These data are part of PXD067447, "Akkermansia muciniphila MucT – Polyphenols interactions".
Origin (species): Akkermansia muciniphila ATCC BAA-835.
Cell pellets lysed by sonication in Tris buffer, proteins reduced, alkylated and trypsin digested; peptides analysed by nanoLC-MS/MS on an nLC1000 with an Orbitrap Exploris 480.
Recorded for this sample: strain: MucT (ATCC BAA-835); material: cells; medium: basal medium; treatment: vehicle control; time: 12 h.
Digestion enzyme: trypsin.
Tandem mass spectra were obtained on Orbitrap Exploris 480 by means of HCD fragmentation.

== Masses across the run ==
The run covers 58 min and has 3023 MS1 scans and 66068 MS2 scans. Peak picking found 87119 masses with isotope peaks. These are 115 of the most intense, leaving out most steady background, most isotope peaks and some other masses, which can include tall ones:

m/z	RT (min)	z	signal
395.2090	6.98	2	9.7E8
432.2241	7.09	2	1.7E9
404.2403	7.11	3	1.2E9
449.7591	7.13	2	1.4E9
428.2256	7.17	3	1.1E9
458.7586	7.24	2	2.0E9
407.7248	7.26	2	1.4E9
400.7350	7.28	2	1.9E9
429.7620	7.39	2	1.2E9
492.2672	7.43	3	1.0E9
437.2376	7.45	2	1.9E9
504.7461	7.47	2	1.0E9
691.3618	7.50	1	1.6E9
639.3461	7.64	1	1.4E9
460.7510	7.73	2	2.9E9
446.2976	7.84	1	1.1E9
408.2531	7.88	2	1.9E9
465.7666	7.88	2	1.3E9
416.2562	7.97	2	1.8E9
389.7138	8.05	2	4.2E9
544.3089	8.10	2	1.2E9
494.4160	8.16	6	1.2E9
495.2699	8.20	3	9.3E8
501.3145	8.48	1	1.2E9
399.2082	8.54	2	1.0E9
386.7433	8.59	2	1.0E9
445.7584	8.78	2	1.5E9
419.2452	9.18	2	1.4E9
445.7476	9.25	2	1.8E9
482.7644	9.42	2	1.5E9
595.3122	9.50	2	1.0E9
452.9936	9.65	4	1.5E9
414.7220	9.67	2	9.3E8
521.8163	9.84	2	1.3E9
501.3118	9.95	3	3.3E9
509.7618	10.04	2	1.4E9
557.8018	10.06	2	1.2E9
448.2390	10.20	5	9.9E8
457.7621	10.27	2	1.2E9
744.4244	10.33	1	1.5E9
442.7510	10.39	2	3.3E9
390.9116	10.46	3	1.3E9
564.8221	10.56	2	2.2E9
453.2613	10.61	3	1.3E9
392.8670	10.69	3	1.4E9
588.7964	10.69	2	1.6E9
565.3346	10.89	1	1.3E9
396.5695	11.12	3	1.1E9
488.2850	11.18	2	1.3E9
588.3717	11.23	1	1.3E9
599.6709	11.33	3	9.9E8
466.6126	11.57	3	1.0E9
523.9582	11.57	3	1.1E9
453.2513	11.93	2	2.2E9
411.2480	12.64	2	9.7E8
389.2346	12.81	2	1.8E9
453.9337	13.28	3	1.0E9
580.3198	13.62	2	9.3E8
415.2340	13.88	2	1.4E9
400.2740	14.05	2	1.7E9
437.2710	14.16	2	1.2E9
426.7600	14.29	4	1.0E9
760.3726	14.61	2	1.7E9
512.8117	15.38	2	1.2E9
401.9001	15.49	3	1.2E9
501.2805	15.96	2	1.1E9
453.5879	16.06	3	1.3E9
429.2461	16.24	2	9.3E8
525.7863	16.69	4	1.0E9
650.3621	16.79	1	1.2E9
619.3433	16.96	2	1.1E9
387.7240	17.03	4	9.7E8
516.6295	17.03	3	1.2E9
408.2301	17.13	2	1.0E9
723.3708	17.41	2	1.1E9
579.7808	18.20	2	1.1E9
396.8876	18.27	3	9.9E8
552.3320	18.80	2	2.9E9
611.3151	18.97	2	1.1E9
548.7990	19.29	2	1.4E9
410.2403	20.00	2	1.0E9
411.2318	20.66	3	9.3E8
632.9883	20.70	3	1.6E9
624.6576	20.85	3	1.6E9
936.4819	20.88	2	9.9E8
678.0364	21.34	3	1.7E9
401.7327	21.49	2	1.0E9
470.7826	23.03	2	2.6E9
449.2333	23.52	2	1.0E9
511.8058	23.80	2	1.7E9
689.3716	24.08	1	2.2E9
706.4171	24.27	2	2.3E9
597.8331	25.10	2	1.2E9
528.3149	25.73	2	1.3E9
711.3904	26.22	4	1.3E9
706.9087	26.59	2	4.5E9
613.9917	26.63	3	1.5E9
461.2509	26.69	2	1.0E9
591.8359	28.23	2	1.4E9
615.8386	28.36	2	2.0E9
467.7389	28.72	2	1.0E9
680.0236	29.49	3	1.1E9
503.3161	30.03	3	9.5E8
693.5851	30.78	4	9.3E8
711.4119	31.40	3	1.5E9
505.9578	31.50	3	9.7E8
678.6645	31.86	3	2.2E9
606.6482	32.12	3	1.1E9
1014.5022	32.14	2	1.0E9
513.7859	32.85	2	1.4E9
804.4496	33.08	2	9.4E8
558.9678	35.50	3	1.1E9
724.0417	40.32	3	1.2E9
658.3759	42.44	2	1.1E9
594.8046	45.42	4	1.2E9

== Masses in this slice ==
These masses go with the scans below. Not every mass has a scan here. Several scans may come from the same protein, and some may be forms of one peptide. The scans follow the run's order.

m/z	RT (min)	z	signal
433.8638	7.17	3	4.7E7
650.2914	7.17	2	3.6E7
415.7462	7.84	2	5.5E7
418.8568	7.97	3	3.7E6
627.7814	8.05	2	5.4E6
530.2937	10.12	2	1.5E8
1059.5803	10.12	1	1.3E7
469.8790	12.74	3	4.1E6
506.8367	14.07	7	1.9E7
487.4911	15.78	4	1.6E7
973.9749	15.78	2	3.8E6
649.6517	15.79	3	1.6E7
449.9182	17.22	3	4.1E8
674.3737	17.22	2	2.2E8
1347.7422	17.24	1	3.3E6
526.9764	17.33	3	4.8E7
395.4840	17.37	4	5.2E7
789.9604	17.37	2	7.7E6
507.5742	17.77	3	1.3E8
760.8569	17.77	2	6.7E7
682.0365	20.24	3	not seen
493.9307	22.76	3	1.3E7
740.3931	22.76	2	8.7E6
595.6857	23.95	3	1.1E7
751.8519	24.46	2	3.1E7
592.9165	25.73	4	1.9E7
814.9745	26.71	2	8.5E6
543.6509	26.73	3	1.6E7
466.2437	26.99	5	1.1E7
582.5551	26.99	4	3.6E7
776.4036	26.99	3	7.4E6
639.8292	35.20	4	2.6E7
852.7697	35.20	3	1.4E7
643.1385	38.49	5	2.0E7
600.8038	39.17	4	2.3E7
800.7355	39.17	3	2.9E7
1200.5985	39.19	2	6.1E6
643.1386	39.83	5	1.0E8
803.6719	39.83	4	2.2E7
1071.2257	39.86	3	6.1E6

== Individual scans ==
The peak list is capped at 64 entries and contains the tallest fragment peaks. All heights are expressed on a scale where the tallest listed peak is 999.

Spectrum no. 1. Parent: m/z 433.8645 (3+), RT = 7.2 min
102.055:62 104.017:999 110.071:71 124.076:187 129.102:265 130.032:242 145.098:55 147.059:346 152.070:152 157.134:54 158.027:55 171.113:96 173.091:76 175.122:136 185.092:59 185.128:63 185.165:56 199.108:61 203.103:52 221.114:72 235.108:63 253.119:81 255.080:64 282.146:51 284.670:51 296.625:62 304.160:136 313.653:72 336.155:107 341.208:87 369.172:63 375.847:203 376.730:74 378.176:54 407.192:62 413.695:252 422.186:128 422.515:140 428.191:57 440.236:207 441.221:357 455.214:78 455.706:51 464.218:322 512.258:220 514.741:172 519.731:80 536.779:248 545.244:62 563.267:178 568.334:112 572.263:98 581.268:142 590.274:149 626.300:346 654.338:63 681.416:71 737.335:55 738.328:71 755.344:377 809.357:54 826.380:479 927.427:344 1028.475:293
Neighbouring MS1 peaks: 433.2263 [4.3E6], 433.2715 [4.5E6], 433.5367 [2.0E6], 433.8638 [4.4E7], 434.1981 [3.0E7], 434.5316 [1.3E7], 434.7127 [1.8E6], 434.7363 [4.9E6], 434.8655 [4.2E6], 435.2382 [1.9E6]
Assignment: C(pam)PTTAENAHER
Certainty: highly likely, 90%
Source protein: Beta-ketoacyl-[acyl-carrier-protein] synthase III (fabH, B2UPJ0)
Fragment matches: 102.055 is imm. E; 110.071 is imm. H; 145.098 is int. TA-CO; 147.059 is a1+; 171.113 is int. PT-CO; 173.091 is int. TA; 175.122 is y1+; 185.092 is int. TT-H2O; 199.108 is int. PT; 203.103 is int. TT; 221.114 is y3++; 304.160 is y2+; 313.653 is y5++; 369.172 is y6-H2O++; 375.847 is y10+++; 378.176 is y6++; 413.695 is y7++; 428.191 is p-NH3+++; 441.221 is y3+; 455.214 is y8-H2O++; 455.706 is y8-NH3++; 464.218 is y8++; 512.258 is y4+; 514.741 is y9++; 545.244 is b5+; 563.267 is y10++; 626.300 is y5+; 737.335 is y6-H2O+; 755.344 is y6+; 809.357 is y7-NH3+; 826.380 is y7+; 927.427 is y8+; 1028.475 is y9+

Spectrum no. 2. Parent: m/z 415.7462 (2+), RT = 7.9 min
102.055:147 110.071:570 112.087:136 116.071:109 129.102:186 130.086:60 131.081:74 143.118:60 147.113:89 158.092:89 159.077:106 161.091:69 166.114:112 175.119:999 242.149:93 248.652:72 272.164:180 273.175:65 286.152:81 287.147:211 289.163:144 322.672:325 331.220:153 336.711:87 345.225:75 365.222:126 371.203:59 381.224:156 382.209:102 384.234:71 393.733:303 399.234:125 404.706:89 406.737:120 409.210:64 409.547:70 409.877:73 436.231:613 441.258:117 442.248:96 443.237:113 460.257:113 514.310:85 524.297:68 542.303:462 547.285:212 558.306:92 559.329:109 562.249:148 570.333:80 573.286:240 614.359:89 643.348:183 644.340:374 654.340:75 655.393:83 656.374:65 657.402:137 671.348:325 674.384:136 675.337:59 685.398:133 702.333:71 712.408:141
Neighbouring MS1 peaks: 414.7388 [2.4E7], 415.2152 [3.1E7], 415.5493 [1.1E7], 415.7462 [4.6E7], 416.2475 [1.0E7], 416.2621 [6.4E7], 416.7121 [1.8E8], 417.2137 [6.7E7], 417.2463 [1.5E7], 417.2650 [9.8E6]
Assignment: TGIVERR
Certainty: almost certain, 99%
Source protein: Beta-ketoacyl-[acyl-carrier-protein] synthase III (fabH, B2UPJ0)
Fragment matches: 102.055 is imm. E; 112.087 is imm. R-NH3; 131.081 is a2+; 158.092 is y1-NH3+; 159.077 is b2+; 175.119 is y1+; 331.220 is y2+; 336.711 is y5++; 365.222 is y6++; 406.737 is p-H2O++; 442.248 is y3-H2O+; 443.237 is y3-NH3+; 542.303 is y4-NH3+; 559.329 is y4+; 655.393 is y5-NH3+; 656.374 is b6+; 712.408 is y6-NH3+

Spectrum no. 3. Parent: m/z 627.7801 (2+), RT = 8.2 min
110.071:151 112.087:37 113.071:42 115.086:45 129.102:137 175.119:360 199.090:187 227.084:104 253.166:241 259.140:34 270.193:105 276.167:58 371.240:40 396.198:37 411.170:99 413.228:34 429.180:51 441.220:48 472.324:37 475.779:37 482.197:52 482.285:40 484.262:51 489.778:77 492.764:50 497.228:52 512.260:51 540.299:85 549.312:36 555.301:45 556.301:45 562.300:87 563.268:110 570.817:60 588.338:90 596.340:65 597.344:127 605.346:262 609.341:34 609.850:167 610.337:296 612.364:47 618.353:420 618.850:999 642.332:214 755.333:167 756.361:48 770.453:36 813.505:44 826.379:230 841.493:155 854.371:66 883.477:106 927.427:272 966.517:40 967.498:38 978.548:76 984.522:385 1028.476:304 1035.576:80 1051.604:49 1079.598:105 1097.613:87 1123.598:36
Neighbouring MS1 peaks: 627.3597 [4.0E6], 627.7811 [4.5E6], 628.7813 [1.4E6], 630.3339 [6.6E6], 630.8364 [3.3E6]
Relative to scan 1, this peptide measures about 45.03 Da lighter. The peaks in common include that scan's y1+, y3+, y4+, y7+, y8+, y9+ and y10++.
Assignment: (+26)-CPTTAENAHER
Certainty: highly likely, 85%
Other contenders: something unlisted - less likely, 15%
Source protein: Beta-ketoacyl-[acyl-carrier-protein] synthase III (fabH, B2UPJ0)
Fragment matches: 110.071 is imm. H; 112.087 is imm. R-NH3; 175.119 is y1+; 199.090 is a2+; 227.084 is b2+; 411.170 is b4-H2O+; 429.180 is b4+; 441.220 is y3+; 512.260 is y4+; 563.268 is y10++; 826.379 is y7+; 927.427 is y8+; 1028.476 is y9+

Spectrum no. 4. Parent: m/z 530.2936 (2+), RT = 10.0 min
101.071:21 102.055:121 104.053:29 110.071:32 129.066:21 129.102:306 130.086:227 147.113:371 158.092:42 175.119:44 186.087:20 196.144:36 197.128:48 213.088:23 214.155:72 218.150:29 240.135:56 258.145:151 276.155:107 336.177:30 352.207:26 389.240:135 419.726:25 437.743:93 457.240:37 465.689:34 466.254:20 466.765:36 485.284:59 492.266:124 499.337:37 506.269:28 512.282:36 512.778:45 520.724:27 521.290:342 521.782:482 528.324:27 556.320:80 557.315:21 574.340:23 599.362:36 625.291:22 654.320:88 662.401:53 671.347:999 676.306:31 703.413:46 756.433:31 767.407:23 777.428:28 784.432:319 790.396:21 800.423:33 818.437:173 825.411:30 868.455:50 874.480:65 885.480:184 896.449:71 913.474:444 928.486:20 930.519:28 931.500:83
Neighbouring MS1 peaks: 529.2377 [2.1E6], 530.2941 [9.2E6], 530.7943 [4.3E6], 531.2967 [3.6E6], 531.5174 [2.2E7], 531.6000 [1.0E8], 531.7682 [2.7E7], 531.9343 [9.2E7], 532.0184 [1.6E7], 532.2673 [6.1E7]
Assignment: RLTNADLEK
Certainty: almost certain, 99%
Source protein: Beta-ketoacyl-[acyl-carrier-protein] synthase III (fabH, B2UPJ0)
Fragment matches: 102.055 is imm. E; 129.102 is y1-H2O+; 130.086 is y1-NH3+; 147.113 is y1+; 258.145 is y2-H2O+; 276.155 is y2+; 336.177 is b6++; 389.240 is y3+; 457.240 is b8++; 485.284 is b4+; 521.290 is p-H2O++; 521.782 is p-NH3++; 528.324 is a5+; 556.320 is b5+; 654.320 is b6-NH3+; 671.347 is b6+; 756.433 is a7+; 767.407 is b7-NH3+; 784.432 is b7+; 790.396 is y7+; 885.480 is a8+; 896.449 is b8-NH3+; 913.474 is b8+
Likely interfering peptide: NAPDYPVKR (2+, m/z 530.28): 175.119 is y1+; 186.087 is b2+; 499.337 is y4+; 662.401 is y5+; 777.428 is y6+; 874.480 is y7+

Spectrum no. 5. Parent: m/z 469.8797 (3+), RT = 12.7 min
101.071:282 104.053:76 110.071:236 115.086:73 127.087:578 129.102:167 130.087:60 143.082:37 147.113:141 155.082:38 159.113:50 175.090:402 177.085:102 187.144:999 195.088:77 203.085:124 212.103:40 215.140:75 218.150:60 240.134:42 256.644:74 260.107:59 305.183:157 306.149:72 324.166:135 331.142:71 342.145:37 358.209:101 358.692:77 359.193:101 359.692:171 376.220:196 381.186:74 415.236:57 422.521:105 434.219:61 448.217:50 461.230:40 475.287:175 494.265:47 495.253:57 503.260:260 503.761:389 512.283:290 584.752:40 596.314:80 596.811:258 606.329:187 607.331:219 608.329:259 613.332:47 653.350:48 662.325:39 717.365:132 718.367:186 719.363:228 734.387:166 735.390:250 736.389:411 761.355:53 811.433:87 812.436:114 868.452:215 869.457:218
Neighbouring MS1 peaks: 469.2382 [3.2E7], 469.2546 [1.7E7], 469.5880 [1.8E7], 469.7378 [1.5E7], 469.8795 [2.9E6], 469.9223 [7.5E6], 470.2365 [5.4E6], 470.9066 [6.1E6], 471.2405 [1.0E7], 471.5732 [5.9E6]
Assignment: AAPDEYTSHMGTK
Certainty: about even, 60%
Other contenders: something unlisted - about even, 40%
Source protein: Beta-ketoacyl-[acyl-carrier-protein] synthase III (fabH, B2UPJ0), if the peptide is right
Fragment matches: 104.053 is imm. M; 110.071 is imm. H; 115.086 is a2+; 129.102 is y1-H2O+; 130.087 is y1-NH3+; 143.082 is b2+; 147.113 is y1+; 240.134 is b3+; 305.183 is y3+; 381.186 is y7++; 422.521 is y11+++; 584.752 is y10++

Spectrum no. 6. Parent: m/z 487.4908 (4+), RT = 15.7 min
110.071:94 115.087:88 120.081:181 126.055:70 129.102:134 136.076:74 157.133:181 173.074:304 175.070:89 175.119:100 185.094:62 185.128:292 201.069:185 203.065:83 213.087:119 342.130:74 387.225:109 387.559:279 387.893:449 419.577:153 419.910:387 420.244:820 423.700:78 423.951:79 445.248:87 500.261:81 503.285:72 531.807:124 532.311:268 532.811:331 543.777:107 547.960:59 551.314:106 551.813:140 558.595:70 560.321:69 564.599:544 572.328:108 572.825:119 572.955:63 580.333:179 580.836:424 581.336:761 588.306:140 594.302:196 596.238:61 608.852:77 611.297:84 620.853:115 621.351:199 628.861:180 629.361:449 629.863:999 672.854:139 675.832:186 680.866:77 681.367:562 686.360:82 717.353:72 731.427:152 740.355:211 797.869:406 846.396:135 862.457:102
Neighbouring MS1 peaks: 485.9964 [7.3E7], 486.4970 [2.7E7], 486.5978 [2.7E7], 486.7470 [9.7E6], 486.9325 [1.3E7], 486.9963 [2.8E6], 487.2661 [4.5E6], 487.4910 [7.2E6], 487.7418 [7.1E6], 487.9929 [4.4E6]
Assignment: IAAPDEYTSHMGTKAAQR
Certainty: almost certain, 99%
Source protein: Beta-ketoacyl-[acyl-carrier-protein] synthase III (fabH, B2UPJ0)
Fragment matches: 110.071 is imm. H; 136.076 is imm. Y; 157.133 is a2+; 175.119 is y1+; 185.128 is b2+; 342.130 is int. PDE; 423.700 is y15++++; 423.951 is y15++++ 13C; 445.248 is y4+; 500.261 is y9++; 543.777 is y10++; 564.599 is y15+++; 594.302 is y11++; 675.832 is y12++; 740.355 is y13++; 797.869 is y14++; 846.396 is y15++; 862.457 is y8+

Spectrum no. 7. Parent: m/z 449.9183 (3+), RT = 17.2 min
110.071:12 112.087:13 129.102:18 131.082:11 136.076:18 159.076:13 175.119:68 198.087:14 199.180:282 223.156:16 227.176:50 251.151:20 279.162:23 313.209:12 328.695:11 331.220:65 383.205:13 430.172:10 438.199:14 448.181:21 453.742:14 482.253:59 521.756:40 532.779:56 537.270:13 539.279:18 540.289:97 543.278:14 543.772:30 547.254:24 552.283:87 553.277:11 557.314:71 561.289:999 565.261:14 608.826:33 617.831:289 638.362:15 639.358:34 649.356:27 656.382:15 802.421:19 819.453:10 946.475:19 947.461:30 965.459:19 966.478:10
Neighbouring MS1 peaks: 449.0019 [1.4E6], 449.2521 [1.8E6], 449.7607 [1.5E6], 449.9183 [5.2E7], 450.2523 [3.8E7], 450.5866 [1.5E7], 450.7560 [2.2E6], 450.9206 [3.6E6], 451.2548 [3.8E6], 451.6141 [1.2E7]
Assignment: IIGTGSYVPERR
Certainty: almost certain, 99%
Source protein: Beta-ketoacyl-[acyl-carrier-protein] synthase III (fabH, B2UPJ0)
Fragment matches: 112.087 is imm. R-NH3; 131.082 is int. GT-CO; 136.076 is imm. Y; 159.076 is int. GT; 175.119 is y1+; 199.180 is a2+; 227.176 is b2+; 279.162 is y4++; 313.209 is y2-H2O+; 328.695 is y5++; 331.220 is y2+; 383.205 is int. PER; 453.742 is y7++; 482.253 is y8++; 532.779 is y9++; 540.289 is y4-NH3+; 552.283 is y10-H2O++; 557.314 is y4+; 561.289 is y10++; 608.826 is y11-H2O++; 617.831 is y11++; 639.358 is y5-NH3+; 656.382 is y5+; 802.421 is y6-NH3+; 819.453 is y6+; 946.475 is y8-NH3+

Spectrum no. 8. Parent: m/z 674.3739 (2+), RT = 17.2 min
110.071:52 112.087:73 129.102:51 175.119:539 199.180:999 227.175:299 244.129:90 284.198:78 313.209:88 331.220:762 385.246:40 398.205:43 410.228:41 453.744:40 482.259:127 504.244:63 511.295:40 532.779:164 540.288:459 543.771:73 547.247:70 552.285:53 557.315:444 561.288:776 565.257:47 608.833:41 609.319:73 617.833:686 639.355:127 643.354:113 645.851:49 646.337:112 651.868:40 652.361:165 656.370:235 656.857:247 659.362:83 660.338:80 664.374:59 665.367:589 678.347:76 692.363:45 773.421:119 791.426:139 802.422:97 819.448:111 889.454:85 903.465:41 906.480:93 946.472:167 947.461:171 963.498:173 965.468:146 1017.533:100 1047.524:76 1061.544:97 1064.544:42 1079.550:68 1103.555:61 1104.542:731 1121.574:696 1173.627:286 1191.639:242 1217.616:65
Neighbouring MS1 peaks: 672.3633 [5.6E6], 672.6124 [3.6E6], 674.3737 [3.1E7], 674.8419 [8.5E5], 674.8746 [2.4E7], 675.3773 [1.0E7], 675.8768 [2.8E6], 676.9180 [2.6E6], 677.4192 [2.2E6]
The same neutral mass as scan 7, at another charge and at about the same time. Shared peaks include scan 7's y2+, y4+, y6+, y7++, y8++, y9++, y10++ and y11++.
Assignment: IIGTGSYVPERR
Certainty: almost certain, 99%
Source protein: Beta-ketoacyl-[acyl-carrier-protein] synthase III (fabH, B2UPJ0)
Fragment matches: 112.087 is imm. R-NH3; 175.119 is y1+; 199.180 is a2+; 227.175 is b2+; 284.198 is b3+; 313.209 is y2-H2O+; 331.220 is y2+; 385.246 is b4+; 410.228 is y6++; 453.744 is y7++; 482.259 is y8++; 511.295 is b6-H2O+; 532.779 is y9++; 540.288 is y4-NH3+; 552.285 is y10-H2O++; 557.315 is y4+; 561.288 is y10++; 608.833 is y11-H2O++; 609.319 is y11-NH3++; 617.833 is y11++; 639.355 is y5-NH3+; 665.367 is p-H2O++; 692.363 is b7+; 773.421 is b8-H2O+; 791.426 is b8+; 802.422 is y6-NH3+; 819.448 is y6+; 889.454 is y7-NH3+; 906.480 is y7+; 946.472 is y8-NH3+; 963.498 is y8+; 1017.533 is b10+; 1047.524 is y9-NH3+; 1064.544 is y9+; 1103.555 is y10-H2O+; 1104.542 is y10-NH3+; 1121.574 is y10+; 1173.627 is b11+; 1217.616 is y11-NH3+

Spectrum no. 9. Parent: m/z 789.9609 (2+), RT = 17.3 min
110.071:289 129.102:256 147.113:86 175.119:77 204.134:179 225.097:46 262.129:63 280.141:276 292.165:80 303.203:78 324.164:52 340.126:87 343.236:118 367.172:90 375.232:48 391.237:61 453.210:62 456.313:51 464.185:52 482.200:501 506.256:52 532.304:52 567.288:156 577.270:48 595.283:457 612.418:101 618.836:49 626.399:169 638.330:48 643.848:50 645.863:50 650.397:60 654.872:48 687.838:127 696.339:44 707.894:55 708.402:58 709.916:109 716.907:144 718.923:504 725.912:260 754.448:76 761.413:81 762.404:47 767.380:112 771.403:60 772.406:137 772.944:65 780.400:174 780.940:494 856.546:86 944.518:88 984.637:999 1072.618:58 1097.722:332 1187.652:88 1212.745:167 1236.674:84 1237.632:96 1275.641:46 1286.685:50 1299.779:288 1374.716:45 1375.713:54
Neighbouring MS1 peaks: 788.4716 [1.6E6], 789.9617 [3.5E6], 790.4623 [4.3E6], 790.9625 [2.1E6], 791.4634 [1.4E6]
Assignment: AAHSDIPFKRLPVK
Certainty: almost certain, 99%
Source protein: Beta-ketoacyl-[acyl-carrier-protein] synthase III (fabH, B2UPJ0)
Fragment matches: 110.071 is imm. H; 129.102 is y1-H2O+; 147.113 is y1+; 225.097 is int. HS; 262.129 is b3-H2O+; 280.141 is b3+; 340.126 is int. HSD; 343.236 is y3+; 367.172 is b4+; 453.210 is int. HSDI; 456.313 is y4+; 464.185 is b5-H2O+; 482.200 is b5+; 567.288 is a6+; 577.270 is b6-H2O+; 595.283 is b6+; 612.418 is y5+; 650.397 is y11++; 707.894 is b13-H2O++; 708.402 is b13-H2O++ 13C; 709.916 is y12-H2O++; 716.907 is b13++; 718.923 is y12++; 754.448 is y13++; 984.637 is y8+; 1097.722 is y9+; 1212.745 is y10+; 1236.674 is b11+; 1299.779 is y11+

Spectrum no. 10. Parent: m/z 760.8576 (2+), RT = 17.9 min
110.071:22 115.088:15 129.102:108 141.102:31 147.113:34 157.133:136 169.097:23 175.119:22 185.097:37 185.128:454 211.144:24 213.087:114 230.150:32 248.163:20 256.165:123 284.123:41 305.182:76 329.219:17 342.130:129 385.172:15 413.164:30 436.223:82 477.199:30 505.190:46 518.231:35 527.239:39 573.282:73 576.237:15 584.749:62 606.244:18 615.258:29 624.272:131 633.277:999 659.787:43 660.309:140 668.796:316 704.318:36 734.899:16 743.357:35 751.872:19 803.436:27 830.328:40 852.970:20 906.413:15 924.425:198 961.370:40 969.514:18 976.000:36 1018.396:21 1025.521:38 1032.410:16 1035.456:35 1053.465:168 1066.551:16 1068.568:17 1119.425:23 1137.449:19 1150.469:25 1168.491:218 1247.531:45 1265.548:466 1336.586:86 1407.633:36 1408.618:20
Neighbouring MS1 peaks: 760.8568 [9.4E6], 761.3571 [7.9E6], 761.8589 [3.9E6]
Against scan 6, this peptide measures about 426.23 Da lighter. Recurring here: that scan's b2+. Shifted by that mass, divided by the ion's charge: that scan's y8+ to 436.223 (y4+ here), y13++ to 527.239 (y9++ here), y14++ to 584.749 (y10++ here), y15++ to 633.277 (y11++ here).
Assignment: IAAPDEYTSHMGTK
Certainty: almost certain, 99%
Source protein: Beta-ketoacyl-[acyl-carrier-protein] synthase III (fabH, B2UPJ0)
Fragment matches: 110.071 is imm. H; 129.102 is y1-H2O+; 141.102 is int. AP-CO; 147.113 is y1+; 157.133 is a2+; 169.097 is int. AP; 185.128 is b2+; 213.087 is int. PD; 230.150 is y2-H2O+; 248.163 is y2+; 256.165 is b3+; 284.123 is int. APD; 305.182 is y3+; 342.130 is int. PDE; 413.164 is int. APDE; 436.223 is y4+; 505.190 is int. PDEY; 518.231 is y9-H2O++; 527.239 is y9++; 573.282 is y5+; 576.237 is y10-NH3++; 584.749 is y10++; 606.244 is int. PDEYT; 624.272 is y11-H2O++; 633.277 is y11++; 659.787 is y12-H2O++; 660.309 is y6+; 668.796 is y12++; 704.318 is y13++; 743.357 is y7-H2O+; 906.413 is y8-H2O+; 924.425 is y8+; 1035.456 is y9-H2O+; 1053.465 is y9+; 1168.491 is y10+; 1247.531 is y11-H2O+; 1265.548 is y11+; 1336.586 is y12+; 1407.633 is y13+

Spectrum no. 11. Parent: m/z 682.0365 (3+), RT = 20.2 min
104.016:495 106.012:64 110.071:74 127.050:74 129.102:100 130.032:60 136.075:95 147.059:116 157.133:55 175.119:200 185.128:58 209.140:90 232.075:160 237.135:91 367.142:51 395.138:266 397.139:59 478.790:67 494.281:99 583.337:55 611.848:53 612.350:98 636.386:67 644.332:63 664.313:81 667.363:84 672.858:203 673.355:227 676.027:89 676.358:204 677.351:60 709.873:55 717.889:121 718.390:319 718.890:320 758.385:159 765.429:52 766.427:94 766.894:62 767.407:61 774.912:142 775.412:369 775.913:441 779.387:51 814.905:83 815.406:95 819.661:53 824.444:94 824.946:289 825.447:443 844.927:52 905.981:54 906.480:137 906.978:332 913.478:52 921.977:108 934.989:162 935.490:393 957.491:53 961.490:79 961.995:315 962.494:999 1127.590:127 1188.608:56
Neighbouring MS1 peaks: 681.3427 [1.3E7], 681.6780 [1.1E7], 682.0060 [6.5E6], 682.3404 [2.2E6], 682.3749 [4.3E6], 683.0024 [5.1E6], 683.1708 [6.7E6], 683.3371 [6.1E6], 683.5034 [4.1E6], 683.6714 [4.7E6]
Assignment: LATLAMRGNETFRHAVTR
Certainty: highly likely, 90%
Source protein: Beta-ketoacyl-[acyl-carrier-protein] synthase III (fabH, B2UPJ0)
Fragment matches: 110.071 is imm. H; 157.133 is a2+; 175.119 is y1+; 185.128 is b2+; 494.281 is y8++; 583.337 is y5+; 644.332 is y11++; 676.027 is p-H2O+++; 676.358 is p-NH3+++; 779.387 is y13-NH3++; 814.905 is y14-NH3++; 815.406 is y14-NH3++ 13C; 921.977 is y16-NH3++; 935.490 is b17++; 957.491 is y17-NH3++

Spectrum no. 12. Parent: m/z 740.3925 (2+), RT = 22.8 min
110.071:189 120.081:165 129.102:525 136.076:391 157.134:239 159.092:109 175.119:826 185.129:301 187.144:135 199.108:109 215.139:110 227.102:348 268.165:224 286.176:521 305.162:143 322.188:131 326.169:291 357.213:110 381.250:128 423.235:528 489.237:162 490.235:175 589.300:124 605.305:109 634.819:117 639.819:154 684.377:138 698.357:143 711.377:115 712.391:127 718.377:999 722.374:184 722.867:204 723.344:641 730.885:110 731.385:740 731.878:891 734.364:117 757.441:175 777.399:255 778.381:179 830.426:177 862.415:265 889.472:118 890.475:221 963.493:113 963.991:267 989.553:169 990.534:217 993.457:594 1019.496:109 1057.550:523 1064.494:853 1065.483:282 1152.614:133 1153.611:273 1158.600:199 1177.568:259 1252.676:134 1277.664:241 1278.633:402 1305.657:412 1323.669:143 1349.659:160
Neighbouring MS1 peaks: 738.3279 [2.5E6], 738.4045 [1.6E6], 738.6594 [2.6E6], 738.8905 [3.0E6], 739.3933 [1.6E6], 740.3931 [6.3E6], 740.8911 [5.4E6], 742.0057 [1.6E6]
Assignment: LATLAMRGNETFR
Certainty: almost certain, 99%
Source protein: Beta-ketoacyl-[acyl-carrier-protein] synthase III (fabH, B2UPJ0)
Fragment matches: 120.081 is imm. F; 157.134 is a2+; 175.119 is y1+; 185.129 is b2+; 187.144 is int. TL-CO; 215.139 is int. TL; 268.165 is b3-H2O+; 286.176 is b3+; 305.162 is y2-NH3+; 322.188 is y2+; 357.213 is int. ATLA; 381.250 is b4-H2O+; 423.235 is y3+; 639.819 is y11-NH3++; 723.344 is y6+; 731.385 is p-H2O++; 731.878 is p-NH3++; 757.441 is b7+; 862.415 is y7-NH3+; 993.457 is y8-NH3+; 1057.550 is b10+; 1064.494 is y9-NH3+; 1158.600 is b11+; 1177.568 is y10-NH3+; 1277.664 is a12+; 1278.633 is y11-NH3+; 1305.657 is b12+; 1349.659 is y12-NH3+

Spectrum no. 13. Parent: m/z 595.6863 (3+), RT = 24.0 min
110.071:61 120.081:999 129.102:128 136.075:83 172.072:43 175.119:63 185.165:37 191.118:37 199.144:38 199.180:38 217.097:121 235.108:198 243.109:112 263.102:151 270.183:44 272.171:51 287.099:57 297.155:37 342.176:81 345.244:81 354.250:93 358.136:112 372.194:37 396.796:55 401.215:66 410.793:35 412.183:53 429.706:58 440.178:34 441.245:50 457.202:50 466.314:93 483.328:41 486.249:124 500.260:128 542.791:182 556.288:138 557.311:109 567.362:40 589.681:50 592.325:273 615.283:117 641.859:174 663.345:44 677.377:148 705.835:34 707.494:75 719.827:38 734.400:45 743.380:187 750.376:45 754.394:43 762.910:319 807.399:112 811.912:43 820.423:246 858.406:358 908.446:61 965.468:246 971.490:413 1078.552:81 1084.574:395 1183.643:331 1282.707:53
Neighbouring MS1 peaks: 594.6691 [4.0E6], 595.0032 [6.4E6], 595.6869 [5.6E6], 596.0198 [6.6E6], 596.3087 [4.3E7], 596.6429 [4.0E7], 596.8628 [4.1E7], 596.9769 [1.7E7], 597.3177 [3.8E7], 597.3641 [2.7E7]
Assignment: RLPVKIIGTGSYVPER
Certainty: almost certain, 99%
Source protein: Beta-ketoacyl-[acyl-carrier-protein] synthase III (fabH, B2UPJ0)
Fragment matches: 136.075 is imm. Y; 175.119 is y1+; 345.244 is b6-H2O++; 354.250 is b6++; 401.215 is y3+; 410.793 is b7++; 466.314 is b4+; 589.681 is p-H2O+++; 663.345 is y5+; 707.494 is b6+; 750.376 is y6+; 807.399 is y7+; 908.446 is y8+; 965.468 is y9+; 1078.552 is y10+
Likely interfering peptide: FDGNAVVIIDKDNNPR (3+, m/z 596.31): 263.102 is b2+; 272.171 is y2+; 500.260 is y4+; 615.283 is y5+; 743.380 is y6+; 858.406 is y7+; 971.490 is y8+; 1084.574 is y9+; 1183.643 is y10+; 1282.707 is y11+

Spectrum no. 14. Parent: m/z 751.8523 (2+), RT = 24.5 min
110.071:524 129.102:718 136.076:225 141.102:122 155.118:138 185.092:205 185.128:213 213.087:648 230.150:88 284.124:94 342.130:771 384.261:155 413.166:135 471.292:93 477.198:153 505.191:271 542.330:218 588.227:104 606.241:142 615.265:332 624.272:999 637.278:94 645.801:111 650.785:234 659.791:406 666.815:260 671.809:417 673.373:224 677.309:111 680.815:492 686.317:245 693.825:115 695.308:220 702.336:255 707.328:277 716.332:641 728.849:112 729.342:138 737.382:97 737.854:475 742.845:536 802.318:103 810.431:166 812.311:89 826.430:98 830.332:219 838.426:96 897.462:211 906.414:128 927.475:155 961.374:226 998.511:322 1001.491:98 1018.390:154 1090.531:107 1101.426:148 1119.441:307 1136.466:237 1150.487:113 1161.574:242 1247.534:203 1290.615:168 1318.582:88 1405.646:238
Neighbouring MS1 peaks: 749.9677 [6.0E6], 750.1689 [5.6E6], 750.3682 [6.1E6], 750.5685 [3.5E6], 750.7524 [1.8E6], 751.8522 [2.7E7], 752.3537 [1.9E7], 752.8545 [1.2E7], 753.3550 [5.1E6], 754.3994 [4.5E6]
Assignment: no confident match

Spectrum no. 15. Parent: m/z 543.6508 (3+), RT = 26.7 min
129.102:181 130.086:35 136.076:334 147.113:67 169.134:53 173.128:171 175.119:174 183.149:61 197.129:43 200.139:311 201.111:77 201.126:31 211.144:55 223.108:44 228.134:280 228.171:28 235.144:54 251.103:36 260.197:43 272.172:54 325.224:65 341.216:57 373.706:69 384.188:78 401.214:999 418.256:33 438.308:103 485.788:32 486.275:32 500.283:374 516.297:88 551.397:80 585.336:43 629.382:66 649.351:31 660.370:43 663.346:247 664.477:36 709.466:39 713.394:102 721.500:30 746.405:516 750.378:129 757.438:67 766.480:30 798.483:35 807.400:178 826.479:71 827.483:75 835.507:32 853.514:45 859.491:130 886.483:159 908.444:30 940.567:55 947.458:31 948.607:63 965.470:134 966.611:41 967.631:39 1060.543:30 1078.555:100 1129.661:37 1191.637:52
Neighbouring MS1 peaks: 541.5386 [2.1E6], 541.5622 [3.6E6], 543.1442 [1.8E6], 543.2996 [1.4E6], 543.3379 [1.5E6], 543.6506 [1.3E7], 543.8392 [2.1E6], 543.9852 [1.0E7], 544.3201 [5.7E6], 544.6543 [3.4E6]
Against scan 13, this peptide measures about 156.11 Da lighter. The peaks in common include that scan's y1+, y3+, y5+, y6+, y7+, y8+, y9+ and y10+. Shifted by that mass: scan 13's b6+ to 551.397 (b5+ here).
Assignment: LPVKIIGTGSYVPER
Certainty: almost certain, 99%
Source protein: Beta-ketoacyl-[acyl-carrier-protein] synthase III (fabH, B2UPJ0)
Fragment matches: 136.076 is imm. Y; 169.134 is int. PV-CO; 175.119 is y1+; 183.149 is a2+; 197.129 is int. PV; 201.111 is y3++; 211.144 is b2+; 223.108 is int. SY-CO; 228.171 is int. VK; 251.103 is int. SY; 325.224 is int. PVK; 384.188 is y3-NH3+; 401.214 is y3+; 438.308 is b4+; 500.283 is y4+; 551.397 is b5+; 660.370 is y12++; 663.346 is y5+; 664.477 is b6+; 721.500 is b7+; 750.378 is y6+; 807.400 is y7+; 908.444 is y8+; 947.458 is y9-H2O+; 965.470 is y9+; 1060.543 is y10-H2O+; 1078.555 is y10+; 1129.661 is b11+; 1191.637 is y11+
Likely interfering peptide: TVEQIMIPR (2+, m/z 543.80): 272.172 is y2+; 516.297 is y4+; 629.382 is y5+; 757.438 is y6+; 886.483 is y7+

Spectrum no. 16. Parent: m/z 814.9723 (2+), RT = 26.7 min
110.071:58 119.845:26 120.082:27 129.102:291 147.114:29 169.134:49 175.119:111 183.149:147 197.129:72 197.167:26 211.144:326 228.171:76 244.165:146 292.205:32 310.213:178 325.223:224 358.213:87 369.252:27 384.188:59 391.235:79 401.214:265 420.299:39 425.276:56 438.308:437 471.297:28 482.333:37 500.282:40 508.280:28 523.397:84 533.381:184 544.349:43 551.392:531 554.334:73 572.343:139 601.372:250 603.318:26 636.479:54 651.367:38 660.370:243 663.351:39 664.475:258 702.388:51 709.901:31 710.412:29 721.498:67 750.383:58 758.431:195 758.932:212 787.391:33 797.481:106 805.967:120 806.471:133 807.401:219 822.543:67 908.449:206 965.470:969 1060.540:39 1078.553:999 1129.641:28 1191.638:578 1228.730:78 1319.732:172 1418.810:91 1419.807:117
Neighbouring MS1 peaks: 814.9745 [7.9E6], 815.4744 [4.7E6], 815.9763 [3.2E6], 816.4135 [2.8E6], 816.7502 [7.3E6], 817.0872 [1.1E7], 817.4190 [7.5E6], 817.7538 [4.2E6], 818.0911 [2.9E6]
The same neutral mass as scan 15, in a different charge state and at about the same time. Shared peaks include scan 15's y5+, y6+, y7+, y8+, y9+, y10+, y11+ and y12++.
Assignment: LPVKIIGTGSYVPER
Certainty: almost certain, 99%
Source protein: Beta-ketoacyl-[acyl-carrier-protein] synthase III (fabH, B2UPJ0)
Fragment matches: 169.134 is int. PV-CO; 175.119 is y1+; 183.149 is a2+; 197.129 is int. PV; 211.144 is b2+; 228.171 is int. VK; 292.205 is b3-H2O+; 310.213 is b3+; 325.223 is int. PVK; 384.188 is y3-NH3+; 401.214 is y3+; 420.299 is b4-H2O+; 438.308 is b4+; 500.282 is y4+; 523.397 is a5+; 533.381 is b5-H2O+; 551.392 is b5+; 636.479 is a6+; 651.367 is y12-H2O++; 660.370 is y12++; 663.351 is y5+; 664.475 is b6+; 709.901 is y13++; 721.498 is b7+; 750.383 is y6+; 758.431 is y14++; 758.932 is y14++ 13C; 805.967 is p-H2O++; 806.471 is p-H2O++ 13C; 807.401 is y7+; 822.543 is b8+; 908.449 is y8+; 965.470 is y9+; 1060.540 is y10-H2O+; 1078.553 is y10+; 1191.638 is y11+; 1228.730 is b12+; 1319.732 is y12+; 1418.810 is y13+; 1419.807 is y13+ 13C

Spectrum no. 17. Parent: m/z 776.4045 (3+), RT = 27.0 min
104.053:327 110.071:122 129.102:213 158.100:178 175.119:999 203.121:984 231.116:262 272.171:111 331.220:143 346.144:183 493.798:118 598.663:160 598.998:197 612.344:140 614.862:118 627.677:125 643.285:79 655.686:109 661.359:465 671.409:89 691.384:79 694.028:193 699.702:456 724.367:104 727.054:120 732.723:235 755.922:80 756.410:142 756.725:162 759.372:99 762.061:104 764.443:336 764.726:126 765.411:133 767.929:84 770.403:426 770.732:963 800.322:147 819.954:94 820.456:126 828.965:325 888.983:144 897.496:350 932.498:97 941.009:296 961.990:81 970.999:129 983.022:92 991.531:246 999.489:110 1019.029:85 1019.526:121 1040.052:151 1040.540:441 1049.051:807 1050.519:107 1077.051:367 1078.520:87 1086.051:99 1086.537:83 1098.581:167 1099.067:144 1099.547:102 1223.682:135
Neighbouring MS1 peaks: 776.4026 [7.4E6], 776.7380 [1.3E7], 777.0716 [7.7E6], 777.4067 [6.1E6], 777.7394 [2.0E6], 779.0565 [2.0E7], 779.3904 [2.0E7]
Assignment: MVDTSHEWIIERTGIVERR
Certainty: almost certain, 99%
Source protein: Beta-ketoacyl-[acyl-carrier-protein] synthase III (fabH, B2UPJ0)
Fragment matches: 104.053 is imm. M; 110.071 is imm. H; 175.119 is y1+; 203.121 is a2+; 231.116 is b2+; 331.220 is y2+; 346.144 is b3+; 493.798 is y8++; 614.862 is y10++; 661.359 is y16+++; 671.409 is y11++; 699.702 is y17+++; 732.723 is y18+++; 755.922 is y12-NH3++; 764.443 is y12++; 770.403 is p-H2O+++; 770.732 is p-NH3+++; 800.322 is b7+; 819.954 is y13-H2O++; 820.456 is y13-NH3++; 828.965 is y13++; 888.983 is y14-NH3++; 897.496 is y14++; 932.498 is y15-NH3++; 941.009 is y15++; 983.022 is y16-NH3++; 991.531 is y16++; 1040.052 is y17-H2O++; 1040.540 is y17-NH3++; 1049.051 is y17++; 1077.051 is b18++; 1098.581 is y18++

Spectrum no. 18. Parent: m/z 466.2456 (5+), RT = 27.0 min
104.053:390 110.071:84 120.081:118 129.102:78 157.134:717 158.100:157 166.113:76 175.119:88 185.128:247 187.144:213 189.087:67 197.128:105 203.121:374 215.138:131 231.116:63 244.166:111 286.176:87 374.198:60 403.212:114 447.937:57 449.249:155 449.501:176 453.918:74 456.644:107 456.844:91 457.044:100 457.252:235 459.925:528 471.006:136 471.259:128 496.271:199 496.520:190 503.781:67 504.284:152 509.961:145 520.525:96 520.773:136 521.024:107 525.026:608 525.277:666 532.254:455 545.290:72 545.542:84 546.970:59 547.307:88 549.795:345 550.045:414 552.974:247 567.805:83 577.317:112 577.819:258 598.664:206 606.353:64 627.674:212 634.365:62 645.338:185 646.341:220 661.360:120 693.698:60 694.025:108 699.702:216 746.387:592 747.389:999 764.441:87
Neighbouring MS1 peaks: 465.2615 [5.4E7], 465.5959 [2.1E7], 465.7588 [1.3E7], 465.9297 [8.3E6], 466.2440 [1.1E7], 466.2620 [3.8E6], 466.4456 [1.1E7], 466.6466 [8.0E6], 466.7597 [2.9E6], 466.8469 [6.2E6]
Same neutral mass as scan 17, at another charge and at about the same time. The peaks in common include that scan's b2+, y1+, y12++, y16+++ and y17+++.
Assignment: MVDTSHEWIIERTGIVERR
Certainty: almost certain, 99%
Source protein: Beta-ketoacyl-[acyl-carrier-protein] synthase III (fabH, B2UPJ0)
Fragment matches: 104.053 is imm. M; 110.071 is imm. H; 166.113 is y2++; 175.119 is y1+; 203.121 is a2+; 231.116 is b2+; 447.937 is y11+++; 509.961 is y12+++; 552.974 is y13+++; 598.664 is y14+++; 627.674 is y15+++; 661.360 is y16+++; 699.702 is y17+++; 764.441 is y12++
Likely interfering peptide: AITIEMPR (2+, m/z 465.76): 185.128 is b2+; 286.176 is b3+; 403.212 is y3+; 532.254 is y4+; 645.338 is y5+; 746.387 is y6+

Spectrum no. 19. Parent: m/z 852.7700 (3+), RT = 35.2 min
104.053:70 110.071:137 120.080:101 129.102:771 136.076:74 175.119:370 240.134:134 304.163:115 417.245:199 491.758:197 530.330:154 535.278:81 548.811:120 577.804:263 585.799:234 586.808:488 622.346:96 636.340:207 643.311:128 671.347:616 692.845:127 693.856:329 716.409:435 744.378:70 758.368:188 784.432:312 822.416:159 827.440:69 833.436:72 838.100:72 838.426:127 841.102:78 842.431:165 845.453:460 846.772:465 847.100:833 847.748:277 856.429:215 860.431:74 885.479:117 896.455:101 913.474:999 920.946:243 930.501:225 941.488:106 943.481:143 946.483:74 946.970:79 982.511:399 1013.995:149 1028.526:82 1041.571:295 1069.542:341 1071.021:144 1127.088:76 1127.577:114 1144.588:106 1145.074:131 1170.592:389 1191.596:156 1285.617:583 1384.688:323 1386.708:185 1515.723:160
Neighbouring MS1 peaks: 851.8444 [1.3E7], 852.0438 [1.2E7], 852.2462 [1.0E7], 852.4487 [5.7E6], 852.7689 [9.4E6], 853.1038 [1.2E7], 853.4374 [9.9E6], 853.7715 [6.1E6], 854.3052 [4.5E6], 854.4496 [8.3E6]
Relative to scan 4, this peptide measures about 1496.72 Da heavier. Recurring here: that scan's b6+, b7+ and b8+.
Assignment: RLTNADLEKMVDTSHEWIIER
Certainty: almost certain, 99%
Source protein: Beta-ketoacyl-[acyl-carrier-protein] synthase III (fabH, B2UPJ0)
Fragment matches: 104.053 is imm. M; 110.071 is imm. H; 175.119 is y1+; 304.163 is y2+; 417.245 is y3+; 491.758 is y7++; 530.330 is y4+; 535.278 is y8++; 577.804 is b10-H2O++; 585.799 is y9++; 586.808 is b10++; 636.340 is b11++; 643.311 is y10++; 671.347 is b6+; 692.845 is y11++; 693.856 is b12++; 716.409 is y5+; 744.378 is b13++; 758.368 is y12++; 784.432 is b7+; 822.416 is y13++; 827.440 is y6-H2O+; 845.453 is y6+; 846.772 is p-H2O+++; 847.100 is p-NH3+++; 856.429 is b15++; 885.479 is a8+; 896.455 is b8-NH3+; 913.474 is b8+; 920.946 is b16++; 943.481 is y15++; 982.511 is y7+; 1013.995 is b17++; 1041.571 is b9+; 1069.542 is y8+; 1170.592 is y9+; 1191.596 is b20++; 1285.617 is y10+; 1384.688 is y11+; 1386.708 is b12+; 1515.723 is y12+

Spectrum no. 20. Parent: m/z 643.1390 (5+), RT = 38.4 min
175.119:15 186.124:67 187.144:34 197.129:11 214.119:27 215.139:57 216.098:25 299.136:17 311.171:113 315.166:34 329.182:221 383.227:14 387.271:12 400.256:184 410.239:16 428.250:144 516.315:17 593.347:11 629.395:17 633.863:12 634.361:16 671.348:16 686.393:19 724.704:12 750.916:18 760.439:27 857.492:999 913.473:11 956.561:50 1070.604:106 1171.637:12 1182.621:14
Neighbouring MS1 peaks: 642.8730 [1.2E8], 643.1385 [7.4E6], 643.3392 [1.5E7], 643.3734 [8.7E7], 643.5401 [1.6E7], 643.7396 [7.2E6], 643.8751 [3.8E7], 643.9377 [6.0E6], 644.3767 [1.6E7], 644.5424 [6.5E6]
Assignment: no reliable match
Seems to contain ions of: LTNVPMLEVLR (2+, m/z 642.87): 175.119 is y1+; 215.139 is b2+; 329.182 is b3+; 387.271 is y3+; 428.250 is b4+; 516.315 is y4+; 629.395 is y5+; 760.439 is y6+; 857.492 is y7+; 956.561 is y8+; 1070.604 is y9+

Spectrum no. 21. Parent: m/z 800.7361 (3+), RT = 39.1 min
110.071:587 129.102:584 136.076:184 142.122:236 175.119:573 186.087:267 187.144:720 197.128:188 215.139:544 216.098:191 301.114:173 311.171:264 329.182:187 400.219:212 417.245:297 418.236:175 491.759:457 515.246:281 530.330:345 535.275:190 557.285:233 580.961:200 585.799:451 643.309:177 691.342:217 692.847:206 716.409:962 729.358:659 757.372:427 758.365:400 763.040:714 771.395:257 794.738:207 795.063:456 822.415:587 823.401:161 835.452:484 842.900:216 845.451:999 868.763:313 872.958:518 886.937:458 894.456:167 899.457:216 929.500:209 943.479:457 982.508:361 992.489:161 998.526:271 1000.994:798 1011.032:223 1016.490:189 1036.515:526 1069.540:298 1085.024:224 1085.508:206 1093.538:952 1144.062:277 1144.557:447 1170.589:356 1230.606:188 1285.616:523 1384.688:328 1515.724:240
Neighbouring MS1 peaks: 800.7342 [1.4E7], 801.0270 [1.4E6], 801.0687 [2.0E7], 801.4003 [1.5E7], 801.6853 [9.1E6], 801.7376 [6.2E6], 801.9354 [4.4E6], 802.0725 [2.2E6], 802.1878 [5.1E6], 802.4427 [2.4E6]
Against scan 19, this peptide measures about 156.10 Da lighter. Shared peaks include scan 19's y10+, y10++, y11+, y11++, y12+, y12++, y13++ and y15++. Moved by the same mass, divided by the ion's charge: scan 19's b6+ to 515.246 (b5+ here), b8+ to 757.372 (b7+ here), b12+ to 1230.606 (b11+ here), b16++ to 842.900 (b15++ here).
Assignment: LTNADLEKMVDTSHEWIIER
Certainty: almost certain, 99%
Source protein: Beta-ketoacyl-[acyl-carrier-protein] synthase III (fabH, B2UPJ0)
Fragment matches: 110.071 is imm. H; 175.119 is y1+; 186.087 is int. NA; 187.144 is a2+; 197.128 is b2-H2O+; 215.139 is b2+; 216.098 is int. TN; 301.114 is int. NAD; 311.171 is b3-H2O+; 329.182 is b3+; 400.219 is b4+; 417.245 is y3+; 491.759 is y7++; 515.246 is b5+; 530.330 is y4+; 535.275 is y8++; 585.799 is y9++; 643.309 is y10++; 691.342 is y17+++; 692.847 is y11++; 716.409 is y5+; 729.358 is y18+++; 757.372 is b7+; 758.365 is y12++; 763.040 is y19+++; 794.738 is p-H2O+++; 795.063 is p-NH3+++; 822.415 is y13++; 842.900 is b15++; 845.451 is y6+; 886.937 is y14++; 943.479 is y15++; 982.508 is y7+; 1000.994 is y16++; 1036.515 is y17++; 1069.540 is y8+; 1085.024 is y18-NH3++; 1093.538 is y18++; 1144.062 is y19++; 1144.557 is y19++ 13C; 1170.589 is y9+; 1230.606 is b11+; 1285.616 is y10+; 1384.688 is y11+; 1515.724 is y12+

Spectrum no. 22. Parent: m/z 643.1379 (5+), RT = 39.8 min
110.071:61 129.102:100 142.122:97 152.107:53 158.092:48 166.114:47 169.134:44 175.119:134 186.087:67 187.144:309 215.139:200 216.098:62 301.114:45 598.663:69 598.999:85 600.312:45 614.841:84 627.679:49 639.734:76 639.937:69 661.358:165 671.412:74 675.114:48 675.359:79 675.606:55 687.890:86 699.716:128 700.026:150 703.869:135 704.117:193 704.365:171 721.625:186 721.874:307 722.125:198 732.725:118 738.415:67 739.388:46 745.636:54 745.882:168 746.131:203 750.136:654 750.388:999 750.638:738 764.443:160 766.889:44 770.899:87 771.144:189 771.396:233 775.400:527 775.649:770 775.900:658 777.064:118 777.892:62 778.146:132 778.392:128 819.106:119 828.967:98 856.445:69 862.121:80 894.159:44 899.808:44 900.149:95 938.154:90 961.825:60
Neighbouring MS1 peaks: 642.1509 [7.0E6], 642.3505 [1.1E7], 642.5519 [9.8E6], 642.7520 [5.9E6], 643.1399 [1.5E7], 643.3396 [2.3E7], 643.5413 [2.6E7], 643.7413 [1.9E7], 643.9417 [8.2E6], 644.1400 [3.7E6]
Compared with scan 21, the neutral mass is about 811.47 Da heavier. Recurring here: scan 21's b2+ and y1+. Shifted by that mass, divided by the ion's charge: that scan's y17+++ to 961.825 (y24+++ here).
Assignment: LTNADLEKMVDTSHEWIIERTGIVERR
Certainty: almost certain, 99%
Source protein: Beta-ketoacyl-[acyl-carrier-protein] synthase III (fabH, B2UPJ0)
Fragment matches: 110.071 is imm. H; 158.092 is y1-NH3+; 166.114 is y2++; 175.119 is y1+; 187.144 is a2+; 215.139 is b2+; 598.663 is y14+++; 598.999 is y14+++ 13C; 600.312 is y25^5; 627.679 is y15+++; 639.734 is p-NH3^5; 639.937 is p-NH3^5 13C; 661.358 is y16+++; 671.412 is y11++; 732.725 is y18+++; 764.443 is y12++; 819.106 is y20+++; 828.967 is y13++; 862.121 is y21+++; 899.808 is y22+++; 900.149 is y22+++ 13C; 938.154 is y23+++; 961.825 is y24+++

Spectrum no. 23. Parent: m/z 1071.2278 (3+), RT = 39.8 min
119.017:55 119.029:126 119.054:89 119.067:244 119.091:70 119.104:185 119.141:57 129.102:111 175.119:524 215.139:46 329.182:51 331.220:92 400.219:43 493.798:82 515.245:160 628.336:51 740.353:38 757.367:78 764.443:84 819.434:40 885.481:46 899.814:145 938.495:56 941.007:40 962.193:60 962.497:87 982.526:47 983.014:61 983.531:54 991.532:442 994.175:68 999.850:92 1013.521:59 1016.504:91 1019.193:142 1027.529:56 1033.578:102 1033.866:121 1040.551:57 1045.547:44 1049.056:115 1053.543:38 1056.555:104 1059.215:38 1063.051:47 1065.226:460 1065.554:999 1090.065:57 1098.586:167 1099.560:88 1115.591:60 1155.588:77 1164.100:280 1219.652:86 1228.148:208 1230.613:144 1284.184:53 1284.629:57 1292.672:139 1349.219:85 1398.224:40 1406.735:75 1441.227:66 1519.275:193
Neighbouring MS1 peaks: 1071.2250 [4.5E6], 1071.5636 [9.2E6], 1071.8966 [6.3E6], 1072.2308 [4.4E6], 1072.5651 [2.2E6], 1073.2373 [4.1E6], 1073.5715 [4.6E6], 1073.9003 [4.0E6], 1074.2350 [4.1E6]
The same neutral mass as scan 22, in a different charge state and at about the same time. Shared peaks include that scan's b2+, y1+ and y12++.
Assignment: LTNADLEKMVDTSHEWIIERTGIVERR
Certainty: almost certain, 99%
Source protein: Beta-ketoacyl-[acyl-carrier-protein] synthase III (fabH, B2UPJ0)
Fragment matches: 175.119 is y1+; 215.139 is b2+; 329.182 is b3+; 331.220 is y2+; 400.219 is b4+; 493.798 is y8++; 515.245 is b5+; 628.336 is b6+; 740.353 is b7-NH3+; 757.367 is b7+; 764.443 is y12++; 885.481 is b8+; 941.007 is y15++; 982.526 is y16-H2O++; 983.014 is y16-NH3++; 991.532 is y16++; 999.850 is y25+++; 1016.504 is b9+; 1049.056 is y17++; 1065.226 is p-H2O+++; 1065.554 is p-NH3+++; 1090.065 is y18-NH3++; 1098.586 is y18++; 1115.591 is b10+; 1155.588 is y19-NH3++; 1164.100 is y19++; 1219.652 is y20-NH3++; 1228.148 is y20++; 1230.613 is b11+; 1292.672 is y21++; 1349.219 is y22++; 1398.224 is y23-NH3++; 1406.735 is y23++; 1441.227 is b25++; 1519.275 is b26++

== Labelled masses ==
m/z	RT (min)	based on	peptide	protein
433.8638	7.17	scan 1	C(pam)PTTAENAHER	fabH
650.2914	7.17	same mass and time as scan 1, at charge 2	C(pam)PTTAENAHER	fabH
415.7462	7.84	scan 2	TGIVERR	fabH
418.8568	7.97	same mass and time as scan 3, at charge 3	(+26)-CPTTAENAHER	fabH
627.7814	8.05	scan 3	(+26)-CPTTAENAHER	fabH
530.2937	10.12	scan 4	RLTNADLEK	fabH
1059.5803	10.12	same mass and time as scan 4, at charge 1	RLTNADLEK	fabH
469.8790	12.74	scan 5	AAPDEYTSHMGTK (uncertain)	fabH, if the peptide is right
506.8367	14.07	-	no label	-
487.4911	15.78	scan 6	IAAPDEYTSHMGTKAAQR	fabH
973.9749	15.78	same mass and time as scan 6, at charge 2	IAAPDEYTSHMGTKAAQR	fabH
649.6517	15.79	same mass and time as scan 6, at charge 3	IAAPDEYTSHMGTKAAQR	fabH
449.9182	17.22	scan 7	IIGTGSYVPERR	fabH
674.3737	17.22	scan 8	IIGTGSYVPERR	fabH
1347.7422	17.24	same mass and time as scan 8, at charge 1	IIGTGSYVPERR	fabH
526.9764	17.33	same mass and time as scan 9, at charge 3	AAHSDIPFKRLPVK	fabH
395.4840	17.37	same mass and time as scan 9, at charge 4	AAHSDIPFKRLPVK	fabH
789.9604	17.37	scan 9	AAHSDIPFKRLPVK	fabH
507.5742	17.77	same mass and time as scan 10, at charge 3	IAAPDEYTSHMGTK	fabH
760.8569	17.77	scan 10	IAAPDEYTSHMGTK	fabH
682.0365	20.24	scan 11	LATLAMRGNETFRHAVTR	fabH
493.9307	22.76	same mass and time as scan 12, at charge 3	LATLAMRGNETFR	fabH
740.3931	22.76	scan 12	LATLAMRGNETFR	fabH
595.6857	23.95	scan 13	RLPVKIIGTGSYVPER	fabH
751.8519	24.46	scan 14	no label	-
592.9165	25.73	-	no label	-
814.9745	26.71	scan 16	LPVKIIGTGSYVPER	fabH
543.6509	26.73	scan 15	LPVKIIGTGSYVPER	fabH
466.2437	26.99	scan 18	MVDTSHEWIIERTGIVERR	fabH
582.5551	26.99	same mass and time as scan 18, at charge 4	MVDTSHEWIIERTGIVERR	fabH
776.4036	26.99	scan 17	MVDTSHEWIIERTGIVERR	fabH
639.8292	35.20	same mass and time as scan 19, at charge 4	RLTNADLEKMVDTSHEWIIER	fabH
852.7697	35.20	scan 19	RLTNADLEKMVDTSHEWIIER	fabH
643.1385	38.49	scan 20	no label	-
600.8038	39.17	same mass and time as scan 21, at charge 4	LTNADLEKMVDTSHEWIIER	fabH
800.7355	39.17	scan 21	LTNADLEKMVDTSHEWIIER	fabH
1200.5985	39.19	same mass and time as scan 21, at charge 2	LTNADLEKMVDTSHEWIIER	fabH
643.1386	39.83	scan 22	LTNADLEKMVDTSHEWIIERTGIVERR	fabH
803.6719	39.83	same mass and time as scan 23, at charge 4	LTNADLEKMVDTSHEWIIERTGIVERR	fabH
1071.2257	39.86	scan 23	LTNADLEKMVDTSHEWIIERTGIVERR	fabH

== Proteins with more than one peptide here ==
- Scans 1, 2, 3, 4, 6, 7, 8, 9, 10, 11, 12, 13, 15, 16, 17, 18, 19, 21, 22 and 23: 15 peptides of Beta-ketoacyl-[acyl-carrier-protein] synthase III (fabH, B2UPJ0). These scans cover residues 2-72 and 213-241 of its 339 residues. Scan 5 may belong here too.